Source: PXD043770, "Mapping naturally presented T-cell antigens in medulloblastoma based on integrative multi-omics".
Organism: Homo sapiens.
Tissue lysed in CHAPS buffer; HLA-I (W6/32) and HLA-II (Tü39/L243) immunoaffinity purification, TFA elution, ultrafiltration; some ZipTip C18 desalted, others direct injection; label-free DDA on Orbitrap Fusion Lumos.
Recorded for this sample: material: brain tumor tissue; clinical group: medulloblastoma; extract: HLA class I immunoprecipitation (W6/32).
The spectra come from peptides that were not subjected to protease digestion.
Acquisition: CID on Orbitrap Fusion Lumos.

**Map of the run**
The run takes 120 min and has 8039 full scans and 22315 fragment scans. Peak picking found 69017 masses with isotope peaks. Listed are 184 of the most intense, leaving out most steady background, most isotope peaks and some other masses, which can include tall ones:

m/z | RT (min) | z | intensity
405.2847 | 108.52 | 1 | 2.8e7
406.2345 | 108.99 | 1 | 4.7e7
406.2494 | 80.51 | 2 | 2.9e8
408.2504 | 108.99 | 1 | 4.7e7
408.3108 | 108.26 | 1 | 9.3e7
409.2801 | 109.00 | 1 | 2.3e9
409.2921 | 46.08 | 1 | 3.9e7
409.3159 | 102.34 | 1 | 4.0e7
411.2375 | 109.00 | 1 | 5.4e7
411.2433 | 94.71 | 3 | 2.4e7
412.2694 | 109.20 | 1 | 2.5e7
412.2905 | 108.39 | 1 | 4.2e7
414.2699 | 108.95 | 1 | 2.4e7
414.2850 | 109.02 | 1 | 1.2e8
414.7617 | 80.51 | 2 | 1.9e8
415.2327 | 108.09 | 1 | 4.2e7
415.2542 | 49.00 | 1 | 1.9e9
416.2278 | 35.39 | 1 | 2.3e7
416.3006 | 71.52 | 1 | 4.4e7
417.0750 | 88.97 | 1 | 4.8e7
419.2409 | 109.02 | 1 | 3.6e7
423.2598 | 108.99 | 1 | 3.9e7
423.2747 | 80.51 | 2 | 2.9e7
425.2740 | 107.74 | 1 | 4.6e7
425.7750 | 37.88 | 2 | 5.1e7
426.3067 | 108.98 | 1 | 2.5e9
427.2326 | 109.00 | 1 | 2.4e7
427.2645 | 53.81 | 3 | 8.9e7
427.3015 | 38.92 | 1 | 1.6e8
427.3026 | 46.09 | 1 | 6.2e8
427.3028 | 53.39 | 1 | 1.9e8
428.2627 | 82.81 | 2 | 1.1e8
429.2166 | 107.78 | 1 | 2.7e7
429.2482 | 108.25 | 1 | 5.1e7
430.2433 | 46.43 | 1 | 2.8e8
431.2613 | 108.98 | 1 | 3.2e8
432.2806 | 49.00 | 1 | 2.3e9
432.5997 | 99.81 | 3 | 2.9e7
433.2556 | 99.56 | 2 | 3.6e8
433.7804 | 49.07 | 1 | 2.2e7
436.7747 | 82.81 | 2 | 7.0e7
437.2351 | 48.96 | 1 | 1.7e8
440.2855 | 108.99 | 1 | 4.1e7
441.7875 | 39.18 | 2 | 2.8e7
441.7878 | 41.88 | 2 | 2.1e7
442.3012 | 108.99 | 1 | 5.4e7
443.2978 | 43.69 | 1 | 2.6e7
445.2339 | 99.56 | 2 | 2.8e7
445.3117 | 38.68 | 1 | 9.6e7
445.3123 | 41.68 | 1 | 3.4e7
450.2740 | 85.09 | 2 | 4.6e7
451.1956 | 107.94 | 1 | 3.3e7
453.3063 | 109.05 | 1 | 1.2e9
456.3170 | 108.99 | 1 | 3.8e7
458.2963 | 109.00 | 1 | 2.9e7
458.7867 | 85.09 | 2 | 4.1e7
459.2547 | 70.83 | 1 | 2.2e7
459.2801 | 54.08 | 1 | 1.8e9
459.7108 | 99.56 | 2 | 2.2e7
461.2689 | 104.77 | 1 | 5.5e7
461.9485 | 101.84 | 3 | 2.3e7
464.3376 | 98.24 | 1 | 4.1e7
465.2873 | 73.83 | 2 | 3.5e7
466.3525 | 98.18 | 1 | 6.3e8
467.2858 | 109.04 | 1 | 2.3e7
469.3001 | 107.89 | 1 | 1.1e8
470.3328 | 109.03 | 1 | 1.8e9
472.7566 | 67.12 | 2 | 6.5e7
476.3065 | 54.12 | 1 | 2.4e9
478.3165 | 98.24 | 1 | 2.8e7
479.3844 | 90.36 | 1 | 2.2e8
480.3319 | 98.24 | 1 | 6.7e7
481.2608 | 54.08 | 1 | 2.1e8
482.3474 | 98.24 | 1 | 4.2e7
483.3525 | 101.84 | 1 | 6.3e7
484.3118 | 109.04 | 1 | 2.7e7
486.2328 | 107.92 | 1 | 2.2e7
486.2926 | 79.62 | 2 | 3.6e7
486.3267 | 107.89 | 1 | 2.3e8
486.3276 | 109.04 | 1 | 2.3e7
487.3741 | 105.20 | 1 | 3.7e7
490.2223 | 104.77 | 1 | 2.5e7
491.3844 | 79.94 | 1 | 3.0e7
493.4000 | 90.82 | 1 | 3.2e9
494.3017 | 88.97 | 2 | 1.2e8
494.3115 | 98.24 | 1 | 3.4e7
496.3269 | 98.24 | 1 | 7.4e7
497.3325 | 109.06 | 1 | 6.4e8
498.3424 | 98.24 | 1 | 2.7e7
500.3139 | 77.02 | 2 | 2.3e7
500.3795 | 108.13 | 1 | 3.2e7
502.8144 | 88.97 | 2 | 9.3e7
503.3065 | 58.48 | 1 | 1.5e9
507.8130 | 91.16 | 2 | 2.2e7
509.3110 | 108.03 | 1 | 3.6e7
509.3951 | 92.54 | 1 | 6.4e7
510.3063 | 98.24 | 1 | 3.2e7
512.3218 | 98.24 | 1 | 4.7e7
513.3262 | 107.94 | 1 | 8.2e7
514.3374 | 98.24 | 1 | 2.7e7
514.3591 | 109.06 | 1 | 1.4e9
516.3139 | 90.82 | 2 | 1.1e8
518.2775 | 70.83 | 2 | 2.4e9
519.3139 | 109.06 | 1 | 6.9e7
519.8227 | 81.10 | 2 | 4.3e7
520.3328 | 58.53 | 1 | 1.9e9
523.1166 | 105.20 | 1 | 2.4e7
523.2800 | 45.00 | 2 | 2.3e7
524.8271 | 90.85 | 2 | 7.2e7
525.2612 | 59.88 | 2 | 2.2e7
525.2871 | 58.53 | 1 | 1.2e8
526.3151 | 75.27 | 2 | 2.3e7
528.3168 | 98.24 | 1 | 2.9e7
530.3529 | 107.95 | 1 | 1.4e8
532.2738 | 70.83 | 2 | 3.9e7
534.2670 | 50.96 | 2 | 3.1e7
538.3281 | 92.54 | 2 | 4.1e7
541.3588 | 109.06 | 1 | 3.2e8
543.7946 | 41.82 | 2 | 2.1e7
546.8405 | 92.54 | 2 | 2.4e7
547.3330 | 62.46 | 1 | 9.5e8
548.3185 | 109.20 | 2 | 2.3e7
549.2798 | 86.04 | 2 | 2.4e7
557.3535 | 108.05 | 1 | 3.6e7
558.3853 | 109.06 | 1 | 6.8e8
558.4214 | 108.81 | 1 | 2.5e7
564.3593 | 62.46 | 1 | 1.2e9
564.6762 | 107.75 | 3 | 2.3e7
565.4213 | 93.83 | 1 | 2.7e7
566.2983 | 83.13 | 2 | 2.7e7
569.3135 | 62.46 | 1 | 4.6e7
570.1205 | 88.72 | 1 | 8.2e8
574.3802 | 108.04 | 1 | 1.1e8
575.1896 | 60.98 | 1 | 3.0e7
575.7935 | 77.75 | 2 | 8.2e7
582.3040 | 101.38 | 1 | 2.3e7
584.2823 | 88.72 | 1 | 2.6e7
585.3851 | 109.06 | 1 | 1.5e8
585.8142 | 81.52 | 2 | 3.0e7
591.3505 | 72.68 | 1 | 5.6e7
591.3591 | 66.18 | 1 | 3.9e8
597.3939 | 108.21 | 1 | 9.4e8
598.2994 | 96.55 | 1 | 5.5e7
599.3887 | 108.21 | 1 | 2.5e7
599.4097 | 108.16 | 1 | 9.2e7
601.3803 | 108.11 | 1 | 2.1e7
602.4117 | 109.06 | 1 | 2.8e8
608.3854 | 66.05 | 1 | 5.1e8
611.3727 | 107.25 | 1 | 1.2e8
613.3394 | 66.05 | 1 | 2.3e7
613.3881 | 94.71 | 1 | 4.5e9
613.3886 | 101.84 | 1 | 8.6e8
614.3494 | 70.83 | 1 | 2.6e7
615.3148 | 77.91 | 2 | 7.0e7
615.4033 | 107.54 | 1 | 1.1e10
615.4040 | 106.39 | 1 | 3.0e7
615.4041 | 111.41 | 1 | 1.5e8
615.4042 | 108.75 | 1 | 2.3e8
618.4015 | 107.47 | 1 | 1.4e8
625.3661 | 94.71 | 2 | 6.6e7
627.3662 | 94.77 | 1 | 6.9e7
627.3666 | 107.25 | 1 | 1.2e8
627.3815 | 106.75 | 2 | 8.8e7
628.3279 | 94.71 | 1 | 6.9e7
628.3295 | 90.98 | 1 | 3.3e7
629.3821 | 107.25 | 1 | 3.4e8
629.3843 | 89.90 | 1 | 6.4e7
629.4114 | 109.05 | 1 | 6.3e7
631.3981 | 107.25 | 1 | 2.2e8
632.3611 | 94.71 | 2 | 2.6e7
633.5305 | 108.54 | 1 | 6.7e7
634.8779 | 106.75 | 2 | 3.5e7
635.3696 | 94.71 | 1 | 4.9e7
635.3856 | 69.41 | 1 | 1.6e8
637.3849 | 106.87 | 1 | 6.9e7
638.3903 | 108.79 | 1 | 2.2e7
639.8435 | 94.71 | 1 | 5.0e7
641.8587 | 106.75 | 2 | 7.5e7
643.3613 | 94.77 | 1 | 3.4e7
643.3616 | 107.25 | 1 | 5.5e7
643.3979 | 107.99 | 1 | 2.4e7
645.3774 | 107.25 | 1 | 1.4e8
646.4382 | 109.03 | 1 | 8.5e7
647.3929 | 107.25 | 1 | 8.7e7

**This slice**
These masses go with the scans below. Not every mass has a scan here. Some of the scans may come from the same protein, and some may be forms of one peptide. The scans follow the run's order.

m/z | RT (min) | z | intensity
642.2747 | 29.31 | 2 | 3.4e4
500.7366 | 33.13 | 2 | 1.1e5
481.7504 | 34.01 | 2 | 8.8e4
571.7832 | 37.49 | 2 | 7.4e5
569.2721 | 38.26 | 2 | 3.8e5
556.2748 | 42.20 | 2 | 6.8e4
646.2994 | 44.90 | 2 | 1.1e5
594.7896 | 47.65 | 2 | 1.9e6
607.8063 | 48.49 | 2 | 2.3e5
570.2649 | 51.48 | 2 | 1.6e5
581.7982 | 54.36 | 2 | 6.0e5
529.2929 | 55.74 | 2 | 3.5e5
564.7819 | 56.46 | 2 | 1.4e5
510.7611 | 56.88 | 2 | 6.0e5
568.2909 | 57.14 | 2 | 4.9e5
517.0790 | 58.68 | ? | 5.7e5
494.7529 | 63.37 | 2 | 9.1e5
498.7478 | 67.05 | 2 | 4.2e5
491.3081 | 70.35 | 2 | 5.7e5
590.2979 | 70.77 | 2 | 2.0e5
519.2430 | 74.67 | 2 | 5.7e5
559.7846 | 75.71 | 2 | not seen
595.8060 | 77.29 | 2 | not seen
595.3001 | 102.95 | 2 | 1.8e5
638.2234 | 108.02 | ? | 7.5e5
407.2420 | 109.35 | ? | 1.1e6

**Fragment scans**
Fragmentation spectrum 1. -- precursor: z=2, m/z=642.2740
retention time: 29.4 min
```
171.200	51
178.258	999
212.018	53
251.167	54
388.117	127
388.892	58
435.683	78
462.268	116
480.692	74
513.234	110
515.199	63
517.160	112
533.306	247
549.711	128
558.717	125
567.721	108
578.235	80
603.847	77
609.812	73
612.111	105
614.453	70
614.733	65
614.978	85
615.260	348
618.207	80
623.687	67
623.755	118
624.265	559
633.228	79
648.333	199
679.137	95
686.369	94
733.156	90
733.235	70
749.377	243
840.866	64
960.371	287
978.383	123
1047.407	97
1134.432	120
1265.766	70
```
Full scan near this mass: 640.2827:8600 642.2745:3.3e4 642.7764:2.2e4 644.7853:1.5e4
Peptide call: EEM(+15.99)ETDARSSL, 99%
Protein: Splicing factor 3B subunit 2 (SF3B2, Q13435)
Labelled peaks: 462.268 y4, 533.306 y5, 648.333 y6, 749.377 y7, 513.234 y9(2+), 978.383 b8, 388.117 b3-H2O, 517.160 b4-H2O, 618.207 b5-H2O, 733.235 b6-H2O, 960.371 b8-H2O, 480.692 b8-H2O(2+), 1047.407 b9-H2O, 1134.432 b10-H2O, 567.721 b10-H2O(2+)

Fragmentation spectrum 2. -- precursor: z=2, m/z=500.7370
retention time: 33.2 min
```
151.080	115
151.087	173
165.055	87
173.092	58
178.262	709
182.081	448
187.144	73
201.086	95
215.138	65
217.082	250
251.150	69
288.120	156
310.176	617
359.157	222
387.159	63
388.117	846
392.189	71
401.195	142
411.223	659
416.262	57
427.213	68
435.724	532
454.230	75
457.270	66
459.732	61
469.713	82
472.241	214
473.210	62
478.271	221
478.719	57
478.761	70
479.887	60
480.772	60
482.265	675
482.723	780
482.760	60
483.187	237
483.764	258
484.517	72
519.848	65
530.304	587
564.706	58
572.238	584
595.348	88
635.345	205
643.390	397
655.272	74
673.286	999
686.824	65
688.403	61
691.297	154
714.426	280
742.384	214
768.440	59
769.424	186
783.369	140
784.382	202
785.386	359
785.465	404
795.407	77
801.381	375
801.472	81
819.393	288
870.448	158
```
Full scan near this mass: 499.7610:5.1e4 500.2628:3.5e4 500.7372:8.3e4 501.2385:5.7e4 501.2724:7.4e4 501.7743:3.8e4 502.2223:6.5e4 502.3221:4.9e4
Peptide call: EEM(+15.99)LATKY, 99%
Protein: Prolyl endopeptidase FAP (FAP, Q12884)
Labelled peaks: 182.081 y1, 310.176 y2, 411.223 y3, 482.265 y4, 595.348 y5, 742.384 y6, 691.297 b6, 819.393 b7, 427.213 y7-H2O(2+), 388.117 b3-H2O, 572.238 b5-H2O, 673.286 b6-H2O, 801.381 b7-H2O, 401.195 b7-H2O(2+), 173.092 AT internal
Likely co-fragmented peptide: SEAAINRQI, charge 2, m/z 501.27; its peaks: 217.082 b2, 288.120 b3, 359.157 b4, 416.262 y3, 472.241 b5, 530.304 y4, 643.390 y5, 714.426 y6, 785.465 y7, 870.448 b8

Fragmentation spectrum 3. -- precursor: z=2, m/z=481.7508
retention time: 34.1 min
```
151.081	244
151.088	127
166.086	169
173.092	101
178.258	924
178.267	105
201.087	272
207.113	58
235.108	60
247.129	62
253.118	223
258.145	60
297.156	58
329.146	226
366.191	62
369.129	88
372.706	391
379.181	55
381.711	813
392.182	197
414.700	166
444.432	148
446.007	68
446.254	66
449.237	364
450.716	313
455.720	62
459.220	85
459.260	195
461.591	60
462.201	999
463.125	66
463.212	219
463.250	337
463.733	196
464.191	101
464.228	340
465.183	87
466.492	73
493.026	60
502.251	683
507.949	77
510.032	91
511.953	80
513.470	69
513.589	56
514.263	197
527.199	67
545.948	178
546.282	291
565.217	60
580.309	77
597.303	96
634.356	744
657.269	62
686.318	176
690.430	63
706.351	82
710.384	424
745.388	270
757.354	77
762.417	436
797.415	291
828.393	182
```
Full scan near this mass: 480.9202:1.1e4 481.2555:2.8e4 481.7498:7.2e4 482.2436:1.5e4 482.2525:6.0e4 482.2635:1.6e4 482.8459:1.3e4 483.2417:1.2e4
Peptide call: AEQGKPVSF, 99%
Protein: Collagen alpha-1(XVI) chain (COL16A1, Q07092)
Labelled peaks: 166.086 y1, 253.118 y2, 449.237 y4, 634.356 y6, 762.417 y7, 381.711 y7(2+), 201.087 b2, 329.146 b3, 514.263 b5, 710.384 b7, 797.415 b8, 235.108 y2-H2O, 745.388 y7-NH3, 372.706 y7-H2O(2+), 297.156 b6-H2O(2+), 173.092 a2

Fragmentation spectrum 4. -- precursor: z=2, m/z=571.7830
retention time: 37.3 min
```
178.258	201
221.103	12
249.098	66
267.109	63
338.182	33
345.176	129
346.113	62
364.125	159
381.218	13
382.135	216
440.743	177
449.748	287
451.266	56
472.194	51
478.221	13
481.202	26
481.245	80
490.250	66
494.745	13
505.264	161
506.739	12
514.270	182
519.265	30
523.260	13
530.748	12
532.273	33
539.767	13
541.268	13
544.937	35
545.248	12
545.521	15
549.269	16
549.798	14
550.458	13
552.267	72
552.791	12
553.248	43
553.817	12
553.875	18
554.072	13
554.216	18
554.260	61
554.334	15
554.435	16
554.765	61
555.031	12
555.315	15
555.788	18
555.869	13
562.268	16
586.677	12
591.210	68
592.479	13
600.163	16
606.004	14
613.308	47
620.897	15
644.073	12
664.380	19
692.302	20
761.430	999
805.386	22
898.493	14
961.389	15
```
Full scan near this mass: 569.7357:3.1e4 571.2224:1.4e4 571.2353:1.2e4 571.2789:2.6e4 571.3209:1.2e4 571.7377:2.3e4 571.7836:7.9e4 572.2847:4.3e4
Peptide call: DEHPNVIRY, 99%
Protein: Serine/threonine-protein kinase/endoribonuclease IRE1 (ERN1, O75460)
Labelled peaks: 338.182 y2, 451.266 y3, 664.380 y5, 761.430 y6, 381.218 y6(2+), 898.493 y7, 449.748 y7(2+), 514.270 y8(2+), 382.135 b3, 692.302 b6, 805.386 b7, 481.245 b8(2+), 505.264 y8-H2O(2+), 364.125 b3-H2O, 249.098 EH-H2O internal, 267.109 EH internal

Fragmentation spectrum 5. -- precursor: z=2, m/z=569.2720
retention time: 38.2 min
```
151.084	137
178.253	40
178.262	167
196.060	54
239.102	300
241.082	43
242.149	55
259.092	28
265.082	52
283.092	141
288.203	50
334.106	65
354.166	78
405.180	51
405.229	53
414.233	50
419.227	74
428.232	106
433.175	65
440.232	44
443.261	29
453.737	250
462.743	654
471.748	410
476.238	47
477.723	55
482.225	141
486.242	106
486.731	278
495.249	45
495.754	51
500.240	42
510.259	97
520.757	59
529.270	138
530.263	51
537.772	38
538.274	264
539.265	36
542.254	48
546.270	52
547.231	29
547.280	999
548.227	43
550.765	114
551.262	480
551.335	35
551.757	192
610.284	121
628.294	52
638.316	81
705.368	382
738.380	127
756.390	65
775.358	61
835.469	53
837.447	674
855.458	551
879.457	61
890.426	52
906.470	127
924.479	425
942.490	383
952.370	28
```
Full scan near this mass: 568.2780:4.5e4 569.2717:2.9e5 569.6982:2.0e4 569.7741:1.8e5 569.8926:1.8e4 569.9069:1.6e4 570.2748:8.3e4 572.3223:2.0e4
Peptide call: GEM(+15.99)VPSRQAF, 85%
Protein: Leucine-zipper-like transcriptional regulator 1 (LZTR1, Q8N653)
Labelled peaks: 705.368 y6, 476.238 y8(2+), 334.106 b3, 433.175 b4, 486.731 b9(2+), 477.723 b9-H2O(2+), 405.180 a4

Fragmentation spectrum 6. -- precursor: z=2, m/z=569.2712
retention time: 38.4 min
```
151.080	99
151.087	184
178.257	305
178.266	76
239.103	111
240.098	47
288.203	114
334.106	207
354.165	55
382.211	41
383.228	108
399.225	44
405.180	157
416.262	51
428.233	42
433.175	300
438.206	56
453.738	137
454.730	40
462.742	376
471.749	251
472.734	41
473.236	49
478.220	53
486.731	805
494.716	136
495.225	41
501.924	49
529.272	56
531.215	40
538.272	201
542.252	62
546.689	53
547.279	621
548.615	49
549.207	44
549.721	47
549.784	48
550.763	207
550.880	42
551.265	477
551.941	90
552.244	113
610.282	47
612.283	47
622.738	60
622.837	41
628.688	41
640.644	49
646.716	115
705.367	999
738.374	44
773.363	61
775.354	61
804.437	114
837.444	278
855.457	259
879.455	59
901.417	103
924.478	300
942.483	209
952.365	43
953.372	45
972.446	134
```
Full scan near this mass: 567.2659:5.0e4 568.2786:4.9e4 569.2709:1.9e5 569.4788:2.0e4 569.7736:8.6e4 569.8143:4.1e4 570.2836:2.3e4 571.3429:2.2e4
The same precursor as scan 5 and at about the same time. Recurring here: scan 5's b3, b4, b9(2+) and y6.
Peptide call: GEM(+15.99)VPSRQAF, 99%
Protein: Leucine-zipper-like transcriptional regulator 1 (LZTR1, Q8N653)
Labelled peaks: 705.367 y6, 804.437 y7, 334.106 b3, 433.175 b4, 773.363 b7, 901.417 b8, 486.731 b9(2+), 478.220 b9-NH3(2+), 405.180 a4

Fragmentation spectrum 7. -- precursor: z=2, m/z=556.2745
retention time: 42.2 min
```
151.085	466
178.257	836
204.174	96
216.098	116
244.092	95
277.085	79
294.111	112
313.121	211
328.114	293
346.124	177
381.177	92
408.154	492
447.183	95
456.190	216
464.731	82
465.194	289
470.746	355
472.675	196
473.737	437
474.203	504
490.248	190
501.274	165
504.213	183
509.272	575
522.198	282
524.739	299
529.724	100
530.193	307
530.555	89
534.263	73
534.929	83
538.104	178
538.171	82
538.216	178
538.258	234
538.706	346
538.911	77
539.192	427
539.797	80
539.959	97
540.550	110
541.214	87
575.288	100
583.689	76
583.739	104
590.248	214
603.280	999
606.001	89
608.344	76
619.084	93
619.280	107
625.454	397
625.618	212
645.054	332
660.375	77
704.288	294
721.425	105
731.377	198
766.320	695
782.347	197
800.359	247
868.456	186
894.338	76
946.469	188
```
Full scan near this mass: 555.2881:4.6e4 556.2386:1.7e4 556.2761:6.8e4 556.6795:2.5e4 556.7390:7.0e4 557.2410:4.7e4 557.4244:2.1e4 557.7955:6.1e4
Peptide call: NEM(+15.99)LVKSQF, 99%
Protein: Polyamine-transporting ATPase 13A3 (ATP13A3, Q9H7F0)
Labelled peaks: 381.177 y3, 509.272 y4, 608.344 y5, 721.425 y6, 868.456 y7, 244.092 b2, 504.213 b4, 603.280 b5, 731.377 b6, 946.469 b8, 473.737 b8(2+), 490.248 y8-H2O(2+), 464.731 b8-H2O(2+), 216.098 a2, 575.288 a5

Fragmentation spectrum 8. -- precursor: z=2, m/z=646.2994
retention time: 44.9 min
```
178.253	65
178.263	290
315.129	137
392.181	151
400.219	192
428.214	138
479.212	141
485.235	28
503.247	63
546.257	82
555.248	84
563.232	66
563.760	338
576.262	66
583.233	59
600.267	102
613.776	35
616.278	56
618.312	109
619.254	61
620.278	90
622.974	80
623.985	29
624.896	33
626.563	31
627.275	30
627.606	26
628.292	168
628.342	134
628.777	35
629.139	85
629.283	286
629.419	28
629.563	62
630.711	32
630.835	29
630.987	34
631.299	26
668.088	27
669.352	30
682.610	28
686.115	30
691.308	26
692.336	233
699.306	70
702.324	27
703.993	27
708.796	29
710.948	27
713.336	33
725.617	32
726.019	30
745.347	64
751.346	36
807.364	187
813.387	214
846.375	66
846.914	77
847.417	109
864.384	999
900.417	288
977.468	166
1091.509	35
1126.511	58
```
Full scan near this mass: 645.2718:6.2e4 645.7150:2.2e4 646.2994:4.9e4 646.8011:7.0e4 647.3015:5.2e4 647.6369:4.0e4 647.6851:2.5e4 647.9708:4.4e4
Peptide call: AENIGDGRSPEF, 99%
Protein: Beta-catenin-like protein 1 (CTNNBL1, Q8WYA6)
Labelled peaks: 392.181 y3, 479.212 y4, 692.336 y6, 807.364 y7, 864.384 y8, 977.468 y9, 1091.509 y10, 546.257 y10(2+), 315.129 b3, 428.214 b4, 485.235 b5, 600.267 b6, 813.387 b8, 900.417 b9, 1126.511 b11, 563.760 b11(2+), 846.375 y8-H2O, 583.233 b6-NH3, 555.248 b11-NH3(2+), 400.219 a4

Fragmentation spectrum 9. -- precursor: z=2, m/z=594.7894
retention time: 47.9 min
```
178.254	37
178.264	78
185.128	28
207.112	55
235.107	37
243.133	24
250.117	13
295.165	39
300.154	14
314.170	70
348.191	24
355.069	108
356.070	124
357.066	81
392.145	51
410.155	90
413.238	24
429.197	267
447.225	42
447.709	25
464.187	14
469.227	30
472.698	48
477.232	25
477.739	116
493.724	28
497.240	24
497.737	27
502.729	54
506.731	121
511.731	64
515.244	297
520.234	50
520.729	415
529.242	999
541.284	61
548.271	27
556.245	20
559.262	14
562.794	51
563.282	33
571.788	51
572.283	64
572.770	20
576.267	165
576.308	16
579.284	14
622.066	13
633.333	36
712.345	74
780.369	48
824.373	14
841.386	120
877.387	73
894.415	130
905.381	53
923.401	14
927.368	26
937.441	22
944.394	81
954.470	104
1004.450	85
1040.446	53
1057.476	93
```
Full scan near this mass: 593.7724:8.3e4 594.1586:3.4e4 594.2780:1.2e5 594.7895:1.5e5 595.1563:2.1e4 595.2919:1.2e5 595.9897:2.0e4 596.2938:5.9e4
Peptide call: AYIERM(+15.99)NYI, 99%
Protein: Tyrosine-protein kinase Fyn (FYN, P06241) (or a close relative)
Labelled peaks: 295.165 y2, 556.245 y4, 712.345 y5, 841.386 y6, 954.470 y7, 477.739 y7(2+), 235.107 b2, 348.191 b3, 477.232 b4, 633.333 b5, 780.369 b6, 894.415 b7, 447.709 b7(2+), 1057.476 b8, 529.242 b8(2+), 937.441 y7-NH3, 469.227 y7-NH3(2+), 877.387 b7-NH3, 1040.446 b8-NH3, 520.234 b8-H2O(2+), 520.729 b8-NH3(2+), 207.112 a2, 562.794 precursor-CH4SO(2+), 243.133 IE internal

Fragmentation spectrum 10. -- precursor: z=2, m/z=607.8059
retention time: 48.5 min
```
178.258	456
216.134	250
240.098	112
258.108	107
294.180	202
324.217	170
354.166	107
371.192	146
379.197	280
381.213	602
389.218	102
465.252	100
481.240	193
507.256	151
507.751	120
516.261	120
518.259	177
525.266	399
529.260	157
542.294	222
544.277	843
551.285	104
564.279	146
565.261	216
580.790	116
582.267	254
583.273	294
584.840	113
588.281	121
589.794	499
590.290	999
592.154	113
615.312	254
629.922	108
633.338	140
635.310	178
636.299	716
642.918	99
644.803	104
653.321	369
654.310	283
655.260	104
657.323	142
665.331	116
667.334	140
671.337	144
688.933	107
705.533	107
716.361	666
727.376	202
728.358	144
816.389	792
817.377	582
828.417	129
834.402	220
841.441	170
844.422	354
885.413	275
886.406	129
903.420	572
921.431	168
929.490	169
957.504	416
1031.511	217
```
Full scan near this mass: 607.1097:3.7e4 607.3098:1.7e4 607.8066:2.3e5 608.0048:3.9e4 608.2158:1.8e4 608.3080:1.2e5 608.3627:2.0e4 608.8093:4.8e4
Peptide call: QEIQTAYSKF, 99%
Protein: Myotubularin-related protein 12 (MTMR12, Q9C0I1)
Labelled peaks: 294.180 y2, 381.213 y3, 544.277 y4, 615.312 y5, 716.361 y6, 844.422 y7, 957.504 y8, 258.108 b2, 371.192 b3, 671.337 b6, 834.402 b7, 921.431 b8, 525.266 b9(2+), 240.098 b2-H2O, 354.166 b3-NH3, 481.240 b4-H2O, 583.273 b5-NH3, 653.321 b6-H2O, 654.310 b6-NH3, 816.389 b7-H2O, 817.377 b7-NH3, 903.420 b8-H2O, 1031.511 b9-H2O, 516.261 b9-H2O(2+), 216.134 SK internal, 379.197 YSK internal

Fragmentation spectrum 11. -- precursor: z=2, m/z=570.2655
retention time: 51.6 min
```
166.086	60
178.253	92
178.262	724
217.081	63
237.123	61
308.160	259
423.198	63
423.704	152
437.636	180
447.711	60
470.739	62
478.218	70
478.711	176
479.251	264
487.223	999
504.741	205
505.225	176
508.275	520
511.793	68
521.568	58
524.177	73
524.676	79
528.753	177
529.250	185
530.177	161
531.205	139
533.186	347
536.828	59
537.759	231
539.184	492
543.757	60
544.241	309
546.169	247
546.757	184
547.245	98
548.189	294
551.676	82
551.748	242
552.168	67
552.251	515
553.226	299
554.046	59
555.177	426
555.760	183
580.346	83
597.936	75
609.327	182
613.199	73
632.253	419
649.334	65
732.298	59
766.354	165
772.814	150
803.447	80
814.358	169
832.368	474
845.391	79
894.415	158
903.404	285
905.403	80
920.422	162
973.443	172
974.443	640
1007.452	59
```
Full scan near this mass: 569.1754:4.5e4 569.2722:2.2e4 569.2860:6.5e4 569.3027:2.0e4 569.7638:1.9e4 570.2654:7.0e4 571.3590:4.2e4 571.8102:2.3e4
Peptide call: AEQDSTTVAAF, 99%
Protein: N(6)-adenosine-methyltransferase catalytic subunit METTL3 (METTL3, Q86U44)
Labelled peaks: 166.086 y1, 237.123 y2, 308.160 y3, 508.275 y5, 609.327 y6, 531.205 b5, 632.253 b6, 832.368 b8, 903.404 b9, 974.443 b10, 814.358 b8-H2O

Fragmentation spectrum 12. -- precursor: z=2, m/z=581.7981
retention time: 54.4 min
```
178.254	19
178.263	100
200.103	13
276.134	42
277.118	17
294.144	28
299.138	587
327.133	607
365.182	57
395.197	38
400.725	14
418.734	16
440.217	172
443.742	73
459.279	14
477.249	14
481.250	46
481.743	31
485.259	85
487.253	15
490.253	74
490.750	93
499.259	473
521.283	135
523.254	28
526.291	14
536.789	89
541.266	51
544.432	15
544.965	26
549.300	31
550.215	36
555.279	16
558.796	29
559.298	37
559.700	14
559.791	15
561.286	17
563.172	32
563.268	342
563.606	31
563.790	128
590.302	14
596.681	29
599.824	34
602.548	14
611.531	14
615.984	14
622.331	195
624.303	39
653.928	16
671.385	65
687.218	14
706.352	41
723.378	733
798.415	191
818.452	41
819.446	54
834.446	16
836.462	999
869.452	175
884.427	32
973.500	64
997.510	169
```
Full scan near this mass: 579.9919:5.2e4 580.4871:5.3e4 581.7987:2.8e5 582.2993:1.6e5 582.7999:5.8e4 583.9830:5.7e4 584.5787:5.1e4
Peptide call: YYITTRAQF, 99%
Protein: Tyrosine-protein kinase Fyn (FYN, P06241) (or a close relative)
Labelled peaks: 294.144 y2, 365.182 y3, 521.283 y4, 622.331 y5, 723.378 y6, 836.462 y7, 418.734 y7(2+), 327.133 b2, 440.217 b3, 541.266 b4, 798.415 b6, 869.452 b7, 997.510 b8, 499.259 b8(2+), 276.134 y2-H2O, 277.118 y2-NH3, 706.352 y6-NH3, 818.452 y7-H2O, 523.254 b4-H2O, 624.303 b5-H2O, 490.253 b8-H2O(2+), 490.750 b8-NH3(2+), 299.138 a2, 200.103 AQ internal

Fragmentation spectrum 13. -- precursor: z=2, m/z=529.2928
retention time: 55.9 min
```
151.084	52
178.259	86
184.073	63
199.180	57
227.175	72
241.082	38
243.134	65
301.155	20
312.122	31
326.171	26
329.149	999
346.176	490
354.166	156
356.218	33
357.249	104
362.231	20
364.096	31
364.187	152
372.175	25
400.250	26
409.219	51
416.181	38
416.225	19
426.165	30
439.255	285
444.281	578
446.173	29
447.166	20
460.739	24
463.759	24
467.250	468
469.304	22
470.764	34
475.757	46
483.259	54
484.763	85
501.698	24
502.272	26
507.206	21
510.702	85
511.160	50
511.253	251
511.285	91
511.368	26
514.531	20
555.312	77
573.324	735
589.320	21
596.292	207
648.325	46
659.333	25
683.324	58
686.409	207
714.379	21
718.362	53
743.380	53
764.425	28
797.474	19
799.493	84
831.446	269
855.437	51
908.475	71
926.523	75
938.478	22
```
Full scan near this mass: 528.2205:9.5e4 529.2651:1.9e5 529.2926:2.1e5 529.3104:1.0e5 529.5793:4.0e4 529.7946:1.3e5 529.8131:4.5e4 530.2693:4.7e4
Peptide call: EELIESPKL, 99%
Protein: Protein SCAF11 (SCAF11, Q99590)
Labelled peaks: 357.249 y3, 444.281 y4, 573.324 y5, 686.409 y6, 799.493 y7, 400.250 y7(2+), 372.175 b3, 555.312 y5-H2O, 241.082 b2-H2O, 354.166 b3-H2O, 467.250 b4-H2O, 596.292 b5-H2O, 683.324 b6-H2O, 908.475 b8-H2O, 199.180 LI-CO internal, 227.175 LI internal, 243.134 EL internal, 356.218 ELI internal

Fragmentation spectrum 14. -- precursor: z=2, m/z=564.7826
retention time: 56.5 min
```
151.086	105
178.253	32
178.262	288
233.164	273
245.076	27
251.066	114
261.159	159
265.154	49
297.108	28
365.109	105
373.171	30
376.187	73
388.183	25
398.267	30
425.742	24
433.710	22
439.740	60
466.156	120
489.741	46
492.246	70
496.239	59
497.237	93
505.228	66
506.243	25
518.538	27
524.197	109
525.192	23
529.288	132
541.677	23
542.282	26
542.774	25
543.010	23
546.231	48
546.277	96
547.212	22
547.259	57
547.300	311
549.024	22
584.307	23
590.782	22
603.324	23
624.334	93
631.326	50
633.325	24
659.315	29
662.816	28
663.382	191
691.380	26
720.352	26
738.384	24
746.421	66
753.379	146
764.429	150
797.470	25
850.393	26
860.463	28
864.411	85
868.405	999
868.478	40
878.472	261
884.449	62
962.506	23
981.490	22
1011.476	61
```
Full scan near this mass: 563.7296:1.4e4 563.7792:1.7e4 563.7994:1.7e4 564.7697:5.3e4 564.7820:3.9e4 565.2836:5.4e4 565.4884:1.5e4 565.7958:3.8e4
Peptide call: FLDEKSGSFV, 99%
Protein: F-box only protein 32 (FBXO32, Q969P5)
Labelled peaks: 265.154 y2, 496.239 y5, 624.334 y6, 753.379 y7, 868.405 y8, 981.490 y9, 261.159 b2, 376.187 b3, 505.228 b4, 633.325 b5, 720.352 b6, 864.411 b8, 1011.476 b9, 506.243 b9(2+), 850.393 y8-H2O, 497.237 b9-H2O(2+), 233.164 a2, 245.076 DE internal, 373.171 DEK internal

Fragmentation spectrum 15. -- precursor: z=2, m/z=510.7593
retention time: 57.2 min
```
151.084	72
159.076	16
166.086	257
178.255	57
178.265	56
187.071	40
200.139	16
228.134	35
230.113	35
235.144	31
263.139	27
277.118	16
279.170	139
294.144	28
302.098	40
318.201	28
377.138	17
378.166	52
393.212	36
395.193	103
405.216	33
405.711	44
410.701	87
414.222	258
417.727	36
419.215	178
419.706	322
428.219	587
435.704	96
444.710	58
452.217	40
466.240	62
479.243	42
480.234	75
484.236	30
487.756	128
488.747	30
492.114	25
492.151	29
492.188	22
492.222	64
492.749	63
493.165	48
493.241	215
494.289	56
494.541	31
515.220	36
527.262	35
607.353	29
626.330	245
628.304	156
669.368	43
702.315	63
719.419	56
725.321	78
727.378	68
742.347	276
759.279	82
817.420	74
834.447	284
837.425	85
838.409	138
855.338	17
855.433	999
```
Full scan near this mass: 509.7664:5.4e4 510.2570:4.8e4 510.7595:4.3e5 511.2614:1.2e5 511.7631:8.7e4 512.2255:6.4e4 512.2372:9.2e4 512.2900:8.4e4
Peptide call: GEDGRINLF, 99%
Protein: Nucleoporin Nup43 (NUP43, Q8NFH3)
Labelled peaks: 166.086 y1, 279.170 y2, 393.212 y3, 719.419 y6, 834.447 y7, 417.727 y7(2+), 187.071 b2, 302.098 b3, 515.220 b5, 628.304 b6, 742.347 b7, 855.433 b8, 428.219 b8(2+), 817.420 y7-NH3, 725.321 b7-NH3, 837.425 b8-H2O, 838.409 b8-NH3, 419.215 b8-H2O(2+), 419.706 b8-NH3(2+), 159.076 a2, 200.139 IN-CO internal, 228.134 IN internal
Likely co-fragmented peptide: FEHIVTQF, charge 2, m/z 510.76; its peaks: 277.118 b2, 294.144 y2, 395.193 y3, 527.262 b4, 626.330 b5, 727.378 b6

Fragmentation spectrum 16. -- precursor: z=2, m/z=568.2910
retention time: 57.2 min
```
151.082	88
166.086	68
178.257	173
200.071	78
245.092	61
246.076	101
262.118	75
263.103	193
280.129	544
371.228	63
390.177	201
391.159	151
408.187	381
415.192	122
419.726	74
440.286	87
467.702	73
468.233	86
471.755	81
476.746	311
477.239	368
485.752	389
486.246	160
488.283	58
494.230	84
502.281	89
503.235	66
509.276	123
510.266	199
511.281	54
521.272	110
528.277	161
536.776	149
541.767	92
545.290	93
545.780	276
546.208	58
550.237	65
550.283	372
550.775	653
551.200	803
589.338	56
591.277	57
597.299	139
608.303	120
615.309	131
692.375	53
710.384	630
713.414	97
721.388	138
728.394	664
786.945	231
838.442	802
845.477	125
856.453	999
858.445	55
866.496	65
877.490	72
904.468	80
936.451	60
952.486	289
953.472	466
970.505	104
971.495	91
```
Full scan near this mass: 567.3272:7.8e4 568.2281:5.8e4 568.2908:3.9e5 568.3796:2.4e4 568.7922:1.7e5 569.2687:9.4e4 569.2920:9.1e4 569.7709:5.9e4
Peptide call: EERLSIQNF, 99%
Protein: Retinoblastoma-associated protein (RB1, P06400)
Labelled peaks: 166.086 y1, 280.129 y2, 408.187 y3, 521.272 y4, 608.303 y5, 721.388 y6, 877.490 y7, 415.192 b3, 528.277 b4, 615.309 b5, 728.394 b6, 856.453 b7, 485.752 b8(2+), 262.118 y2-H2O, 263.103 y2-NH3, 390.177 y3-H2O, 391.159 y3-NH3, 591.277 y5-NH3, 510.266 b4-H2O, 597.299 b5-H2O, 710.384 b6-H2O, 838.442 b7-H2O, 419.726 b7-H2O(2+), 952.486 b8-H2O, 953.472 b8-NH3, 476.746 b8-H2O(2+), 477.239 b8-NH3(2+)

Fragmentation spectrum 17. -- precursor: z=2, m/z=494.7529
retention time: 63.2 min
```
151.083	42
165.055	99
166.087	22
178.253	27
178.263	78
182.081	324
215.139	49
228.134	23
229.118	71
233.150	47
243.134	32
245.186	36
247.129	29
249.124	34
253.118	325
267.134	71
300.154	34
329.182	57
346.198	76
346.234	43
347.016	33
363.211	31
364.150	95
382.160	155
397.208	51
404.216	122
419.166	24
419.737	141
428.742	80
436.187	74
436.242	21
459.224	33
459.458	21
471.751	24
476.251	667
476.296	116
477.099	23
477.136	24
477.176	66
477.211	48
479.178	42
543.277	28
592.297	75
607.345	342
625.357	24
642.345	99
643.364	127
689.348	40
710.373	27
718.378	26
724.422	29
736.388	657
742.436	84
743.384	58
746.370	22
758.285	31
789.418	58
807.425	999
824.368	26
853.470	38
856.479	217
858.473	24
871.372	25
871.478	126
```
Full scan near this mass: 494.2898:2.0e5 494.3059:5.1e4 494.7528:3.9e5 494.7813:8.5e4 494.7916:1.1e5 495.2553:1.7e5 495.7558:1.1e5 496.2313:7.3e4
Peptide call: LEGPPLEAY, 99%
Protein: Poly(rC)-binding protein 2 (PCBP2, Q15366)
Labelled peaks: 182.081 y1, 253.118 y2, 382.160 y3, 592.297 y5, 689.348 y6, 746.370 y7, 243.134 b2, 300.154 b3, 397.208 b4, 607.345 b6, 736.388 b7, 807.425 b8, 364.150 y3-H2O, 476.251 b5-H2O, 718.378 b7-H2O, 789.418 b8-H2O, 215.139 a2

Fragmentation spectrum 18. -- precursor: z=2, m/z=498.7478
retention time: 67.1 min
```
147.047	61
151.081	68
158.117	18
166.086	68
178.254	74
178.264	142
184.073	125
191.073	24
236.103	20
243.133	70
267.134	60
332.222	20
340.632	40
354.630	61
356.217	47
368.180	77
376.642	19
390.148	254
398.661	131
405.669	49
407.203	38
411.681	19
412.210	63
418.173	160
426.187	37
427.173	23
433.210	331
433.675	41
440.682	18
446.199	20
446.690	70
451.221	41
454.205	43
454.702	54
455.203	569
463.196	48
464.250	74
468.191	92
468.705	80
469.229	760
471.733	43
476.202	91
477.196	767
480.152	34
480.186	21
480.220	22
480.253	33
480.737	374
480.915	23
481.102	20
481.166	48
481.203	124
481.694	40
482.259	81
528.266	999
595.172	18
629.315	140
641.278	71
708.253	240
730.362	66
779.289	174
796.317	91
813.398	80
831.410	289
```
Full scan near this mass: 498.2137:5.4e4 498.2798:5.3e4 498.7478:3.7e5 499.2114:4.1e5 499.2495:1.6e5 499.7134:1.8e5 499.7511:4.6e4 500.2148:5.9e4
Peptide call: LEIGDTTTF, 99%
Protein: Ubiquitin-like modifier-activating enzyme 7 (UBA7, P41226)
Labelled peaks: 166.086 y1, 267.134 y2, 368.180 y3, 469.229 y4, 641.278 y6, 243.133 b2, 356.217 b3, 528.266 b5, 629.315 b6, 730.362 b7, 831.410 b8, 451.221 y4-H2O, 813.398 b8-H2O

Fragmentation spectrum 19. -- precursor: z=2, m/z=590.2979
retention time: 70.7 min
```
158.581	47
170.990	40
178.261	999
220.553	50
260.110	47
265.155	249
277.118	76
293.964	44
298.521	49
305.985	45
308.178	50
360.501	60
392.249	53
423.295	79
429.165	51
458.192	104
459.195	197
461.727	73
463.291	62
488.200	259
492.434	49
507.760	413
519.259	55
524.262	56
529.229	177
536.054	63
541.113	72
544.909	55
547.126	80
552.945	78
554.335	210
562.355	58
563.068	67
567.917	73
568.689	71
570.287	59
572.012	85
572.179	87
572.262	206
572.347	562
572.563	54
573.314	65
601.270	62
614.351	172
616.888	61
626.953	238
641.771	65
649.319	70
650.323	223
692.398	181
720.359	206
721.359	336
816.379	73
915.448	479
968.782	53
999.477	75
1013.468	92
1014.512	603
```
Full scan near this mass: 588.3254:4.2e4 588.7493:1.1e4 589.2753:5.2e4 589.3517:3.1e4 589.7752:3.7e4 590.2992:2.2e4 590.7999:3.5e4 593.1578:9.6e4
Peptide call: SEVGDTQVVVF, 98%
Protein: T-complex protein 1 subunit theta (CCT8, P50990)
Labelled peaks: 265.155 y2, 463.291 y4, 692.398 y6, 488.200 b5, 816.379 b8, 915.448 b9, 1014.512 b10
Likely co-fragmented peptide: VYSEVAAYEF, charge 2, m/z 589.27; its peaks: 458.192 y3, 529.229 y4, 649.319 b6, 720.359 b7

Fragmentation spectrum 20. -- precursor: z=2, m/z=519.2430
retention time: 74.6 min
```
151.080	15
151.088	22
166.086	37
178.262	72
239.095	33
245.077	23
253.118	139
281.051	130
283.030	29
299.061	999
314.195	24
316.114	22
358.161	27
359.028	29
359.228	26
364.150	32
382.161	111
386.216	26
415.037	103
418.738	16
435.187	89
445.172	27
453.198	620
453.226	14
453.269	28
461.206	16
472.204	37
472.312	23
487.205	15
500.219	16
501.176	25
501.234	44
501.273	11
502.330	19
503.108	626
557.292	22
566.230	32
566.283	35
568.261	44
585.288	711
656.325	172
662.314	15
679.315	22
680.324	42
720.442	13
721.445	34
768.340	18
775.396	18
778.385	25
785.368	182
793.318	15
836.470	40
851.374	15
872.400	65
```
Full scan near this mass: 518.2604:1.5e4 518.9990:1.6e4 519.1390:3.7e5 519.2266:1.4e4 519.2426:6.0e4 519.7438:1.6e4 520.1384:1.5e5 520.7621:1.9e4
Peptide call: DEINIAESF, 99%
Protein: Oligophrenin-1 (OPHN1, O60890)
Labelled peaks: 166.086 y1, 253.118 y2, 382.161 y3, 453.198 y4, 566.283 y5, 680.324 y6, 245.077 b2, 358.161 b3, 472.204 b4, 585.288 b5, 656.325 b6, 785.368 b7, 872.400 b8, 364.150 y3-H2O, 435.187 y4-H2O, 662.314 y6-H2O, 775.396 y7-H2O, 568.261 b5-NH3, 768.340 b7-NH3, 557.292 a5

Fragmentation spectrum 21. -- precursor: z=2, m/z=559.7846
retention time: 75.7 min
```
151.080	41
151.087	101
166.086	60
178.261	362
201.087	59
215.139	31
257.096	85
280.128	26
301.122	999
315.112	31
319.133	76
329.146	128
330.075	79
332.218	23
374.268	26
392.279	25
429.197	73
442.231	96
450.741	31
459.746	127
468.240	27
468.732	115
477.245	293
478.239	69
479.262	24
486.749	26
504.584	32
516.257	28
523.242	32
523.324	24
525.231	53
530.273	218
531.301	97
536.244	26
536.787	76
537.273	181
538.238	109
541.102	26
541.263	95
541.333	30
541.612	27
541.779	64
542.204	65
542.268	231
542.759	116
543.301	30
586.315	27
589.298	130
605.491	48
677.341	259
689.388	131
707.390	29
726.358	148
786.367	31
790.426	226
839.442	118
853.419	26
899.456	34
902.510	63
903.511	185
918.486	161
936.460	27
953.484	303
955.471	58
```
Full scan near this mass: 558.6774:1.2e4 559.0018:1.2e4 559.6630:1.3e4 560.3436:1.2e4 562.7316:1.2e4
Peptide call: AEQLFHLNF, 99%
Protein: Phagosome assembly factor 1 (PHAF1, Q9BSU1)
Labelled peaks: 166.086 y1, 280.128 y2, 530.273 y4, 677.341 y5, 790.426 y6, 918.486 y7, 459.746 y7(2+), 201.087 b2, 329.146 b3, 442.231 b4, 589.298 b5, 726.358 b6, 839.442 b7, 953.484 b8, 477.245 b8(2+), 936.460 b8-NH3, 468.240 b8-H2O(2+), 468.732 b8-NH3(2+)

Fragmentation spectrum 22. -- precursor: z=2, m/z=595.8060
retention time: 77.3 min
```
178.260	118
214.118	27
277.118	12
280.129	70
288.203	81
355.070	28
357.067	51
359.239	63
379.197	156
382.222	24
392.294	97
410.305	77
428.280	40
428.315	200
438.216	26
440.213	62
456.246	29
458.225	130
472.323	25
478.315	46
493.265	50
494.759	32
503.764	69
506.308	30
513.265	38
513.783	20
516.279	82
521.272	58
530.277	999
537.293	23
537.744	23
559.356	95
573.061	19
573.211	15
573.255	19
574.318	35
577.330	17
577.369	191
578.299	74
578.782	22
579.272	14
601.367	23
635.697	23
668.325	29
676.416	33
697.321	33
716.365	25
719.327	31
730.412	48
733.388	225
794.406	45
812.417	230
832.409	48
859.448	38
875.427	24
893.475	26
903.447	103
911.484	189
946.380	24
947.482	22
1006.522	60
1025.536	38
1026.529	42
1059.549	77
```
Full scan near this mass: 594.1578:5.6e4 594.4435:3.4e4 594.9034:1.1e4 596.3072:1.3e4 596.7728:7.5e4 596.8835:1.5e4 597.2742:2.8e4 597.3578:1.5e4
Peptide call: QESLPSGIVNF, 90%
Protein: Telomere-associated protein RIF1 (RIF1, Q5UIP0)
Labelled peaks: 280.129 y2, 379.197 y3, 733.388 y7, 458.225 b4, 812.417 b8, 911.484 b9, 716.365 y7-NH3, 440.213 b4-H2O, 794.406 b8-H2O, 893.475 b9-H2O

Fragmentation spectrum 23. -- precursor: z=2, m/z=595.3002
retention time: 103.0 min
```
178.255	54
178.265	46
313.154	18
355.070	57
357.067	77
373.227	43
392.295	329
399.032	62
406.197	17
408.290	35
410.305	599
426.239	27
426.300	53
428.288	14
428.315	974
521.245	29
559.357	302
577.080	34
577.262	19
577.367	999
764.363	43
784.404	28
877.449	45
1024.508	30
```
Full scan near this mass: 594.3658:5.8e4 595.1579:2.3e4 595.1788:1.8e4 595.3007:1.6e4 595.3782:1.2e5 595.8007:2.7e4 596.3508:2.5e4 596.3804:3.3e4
Peptide call: IYEPNFIFF, 90%
Protein: Splicing factor 3B subunit 2 (SF3B2, Q13435)
Labelled peaks: 313.154 y2, 426.239 y3, 784.404 y6, 406.197 b3, 764.363 b6, 877.449 b7, 1024.508 b8

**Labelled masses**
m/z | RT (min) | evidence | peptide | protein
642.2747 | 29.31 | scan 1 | EEM(+15.99)ETDARSSL | SF3B2
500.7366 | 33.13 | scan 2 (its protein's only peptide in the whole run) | EEM(+15.99)LATKY | FAP (rests on one peptide)
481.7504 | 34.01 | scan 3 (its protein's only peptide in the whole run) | AEQGKPVSF | COL16A1 (rests on one peptide)
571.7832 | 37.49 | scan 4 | DEHPNVIRY | ERN1
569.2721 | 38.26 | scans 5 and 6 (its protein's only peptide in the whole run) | GEM(+15.99)VPSRQAF | LZTR1 (rests on one peptide)
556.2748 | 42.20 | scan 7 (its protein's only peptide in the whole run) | NEM(+15.99)LVKSQF | ATP13A3 (rests on one peptide)
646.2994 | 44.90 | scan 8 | AENIGDGRSPEF | CTNNBL1
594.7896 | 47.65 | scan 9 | AYIERM(+15.99)NYI | FYN (or a close relative)
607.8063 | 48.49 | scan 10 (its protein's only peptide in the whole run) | QEIQTAYSKF | MTMR12 (rests on one peptide)
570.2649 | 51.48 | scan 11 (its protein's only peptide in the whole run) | AEQDSTTVAAF | METTL3 (rests on one peptide)
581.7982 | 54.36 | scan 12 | YYITTRAQF | FYN (or a close relative)
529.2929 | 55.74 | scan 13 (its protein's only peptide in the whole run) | EELIESPKL | SCAF11 (rests on one peptide)
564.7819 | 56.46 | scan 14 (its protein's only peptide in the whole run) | FLDEKSGSFV | FBXO32 (rests on one peptide)
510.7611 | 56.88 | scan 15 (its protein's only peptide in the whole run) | GEDGRINLF | NUP43 (rests on one peptide)
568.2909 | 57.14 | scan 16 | EERLSIQNF | RB1
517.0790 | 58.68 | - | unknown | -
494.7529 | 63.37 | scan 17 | LEGPPLEAY | PCBP2
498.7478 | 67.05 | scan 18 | LEIGDTTTF | UBA7
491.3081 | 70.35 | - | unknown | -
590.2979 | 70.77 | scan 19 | SEVGDTQVVVF | CCT8
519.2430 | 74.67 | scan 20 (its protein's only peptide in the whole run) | DEINIAESF | OPHN1 (rests on one peptide)
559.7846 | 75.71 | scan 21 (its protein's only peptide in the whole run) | AEQLFHLNF | PHAF1 (rests on one peptide)
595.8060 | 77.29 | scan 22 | QESLPSGIVNF | RIF1
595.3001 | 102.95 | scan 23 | IYEPNFIFF | SF3B2
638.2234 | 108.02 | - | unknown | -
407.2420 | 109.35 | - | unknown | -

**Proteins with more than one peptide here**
- Scans 1 and 23: 2 peptides of Splicing factor 3B subunit 2 (SF3B2, Q13435). These scans cover residues 294-304 and 378-386 of its 895 residues.
- Scans 9 and 12: 2 peptides of Tyrosine-protein kinase Fyn (FYN, P06241). These scans cover residues 213-221 and 379-387 of its 537 residues. Each could also come from a close relative.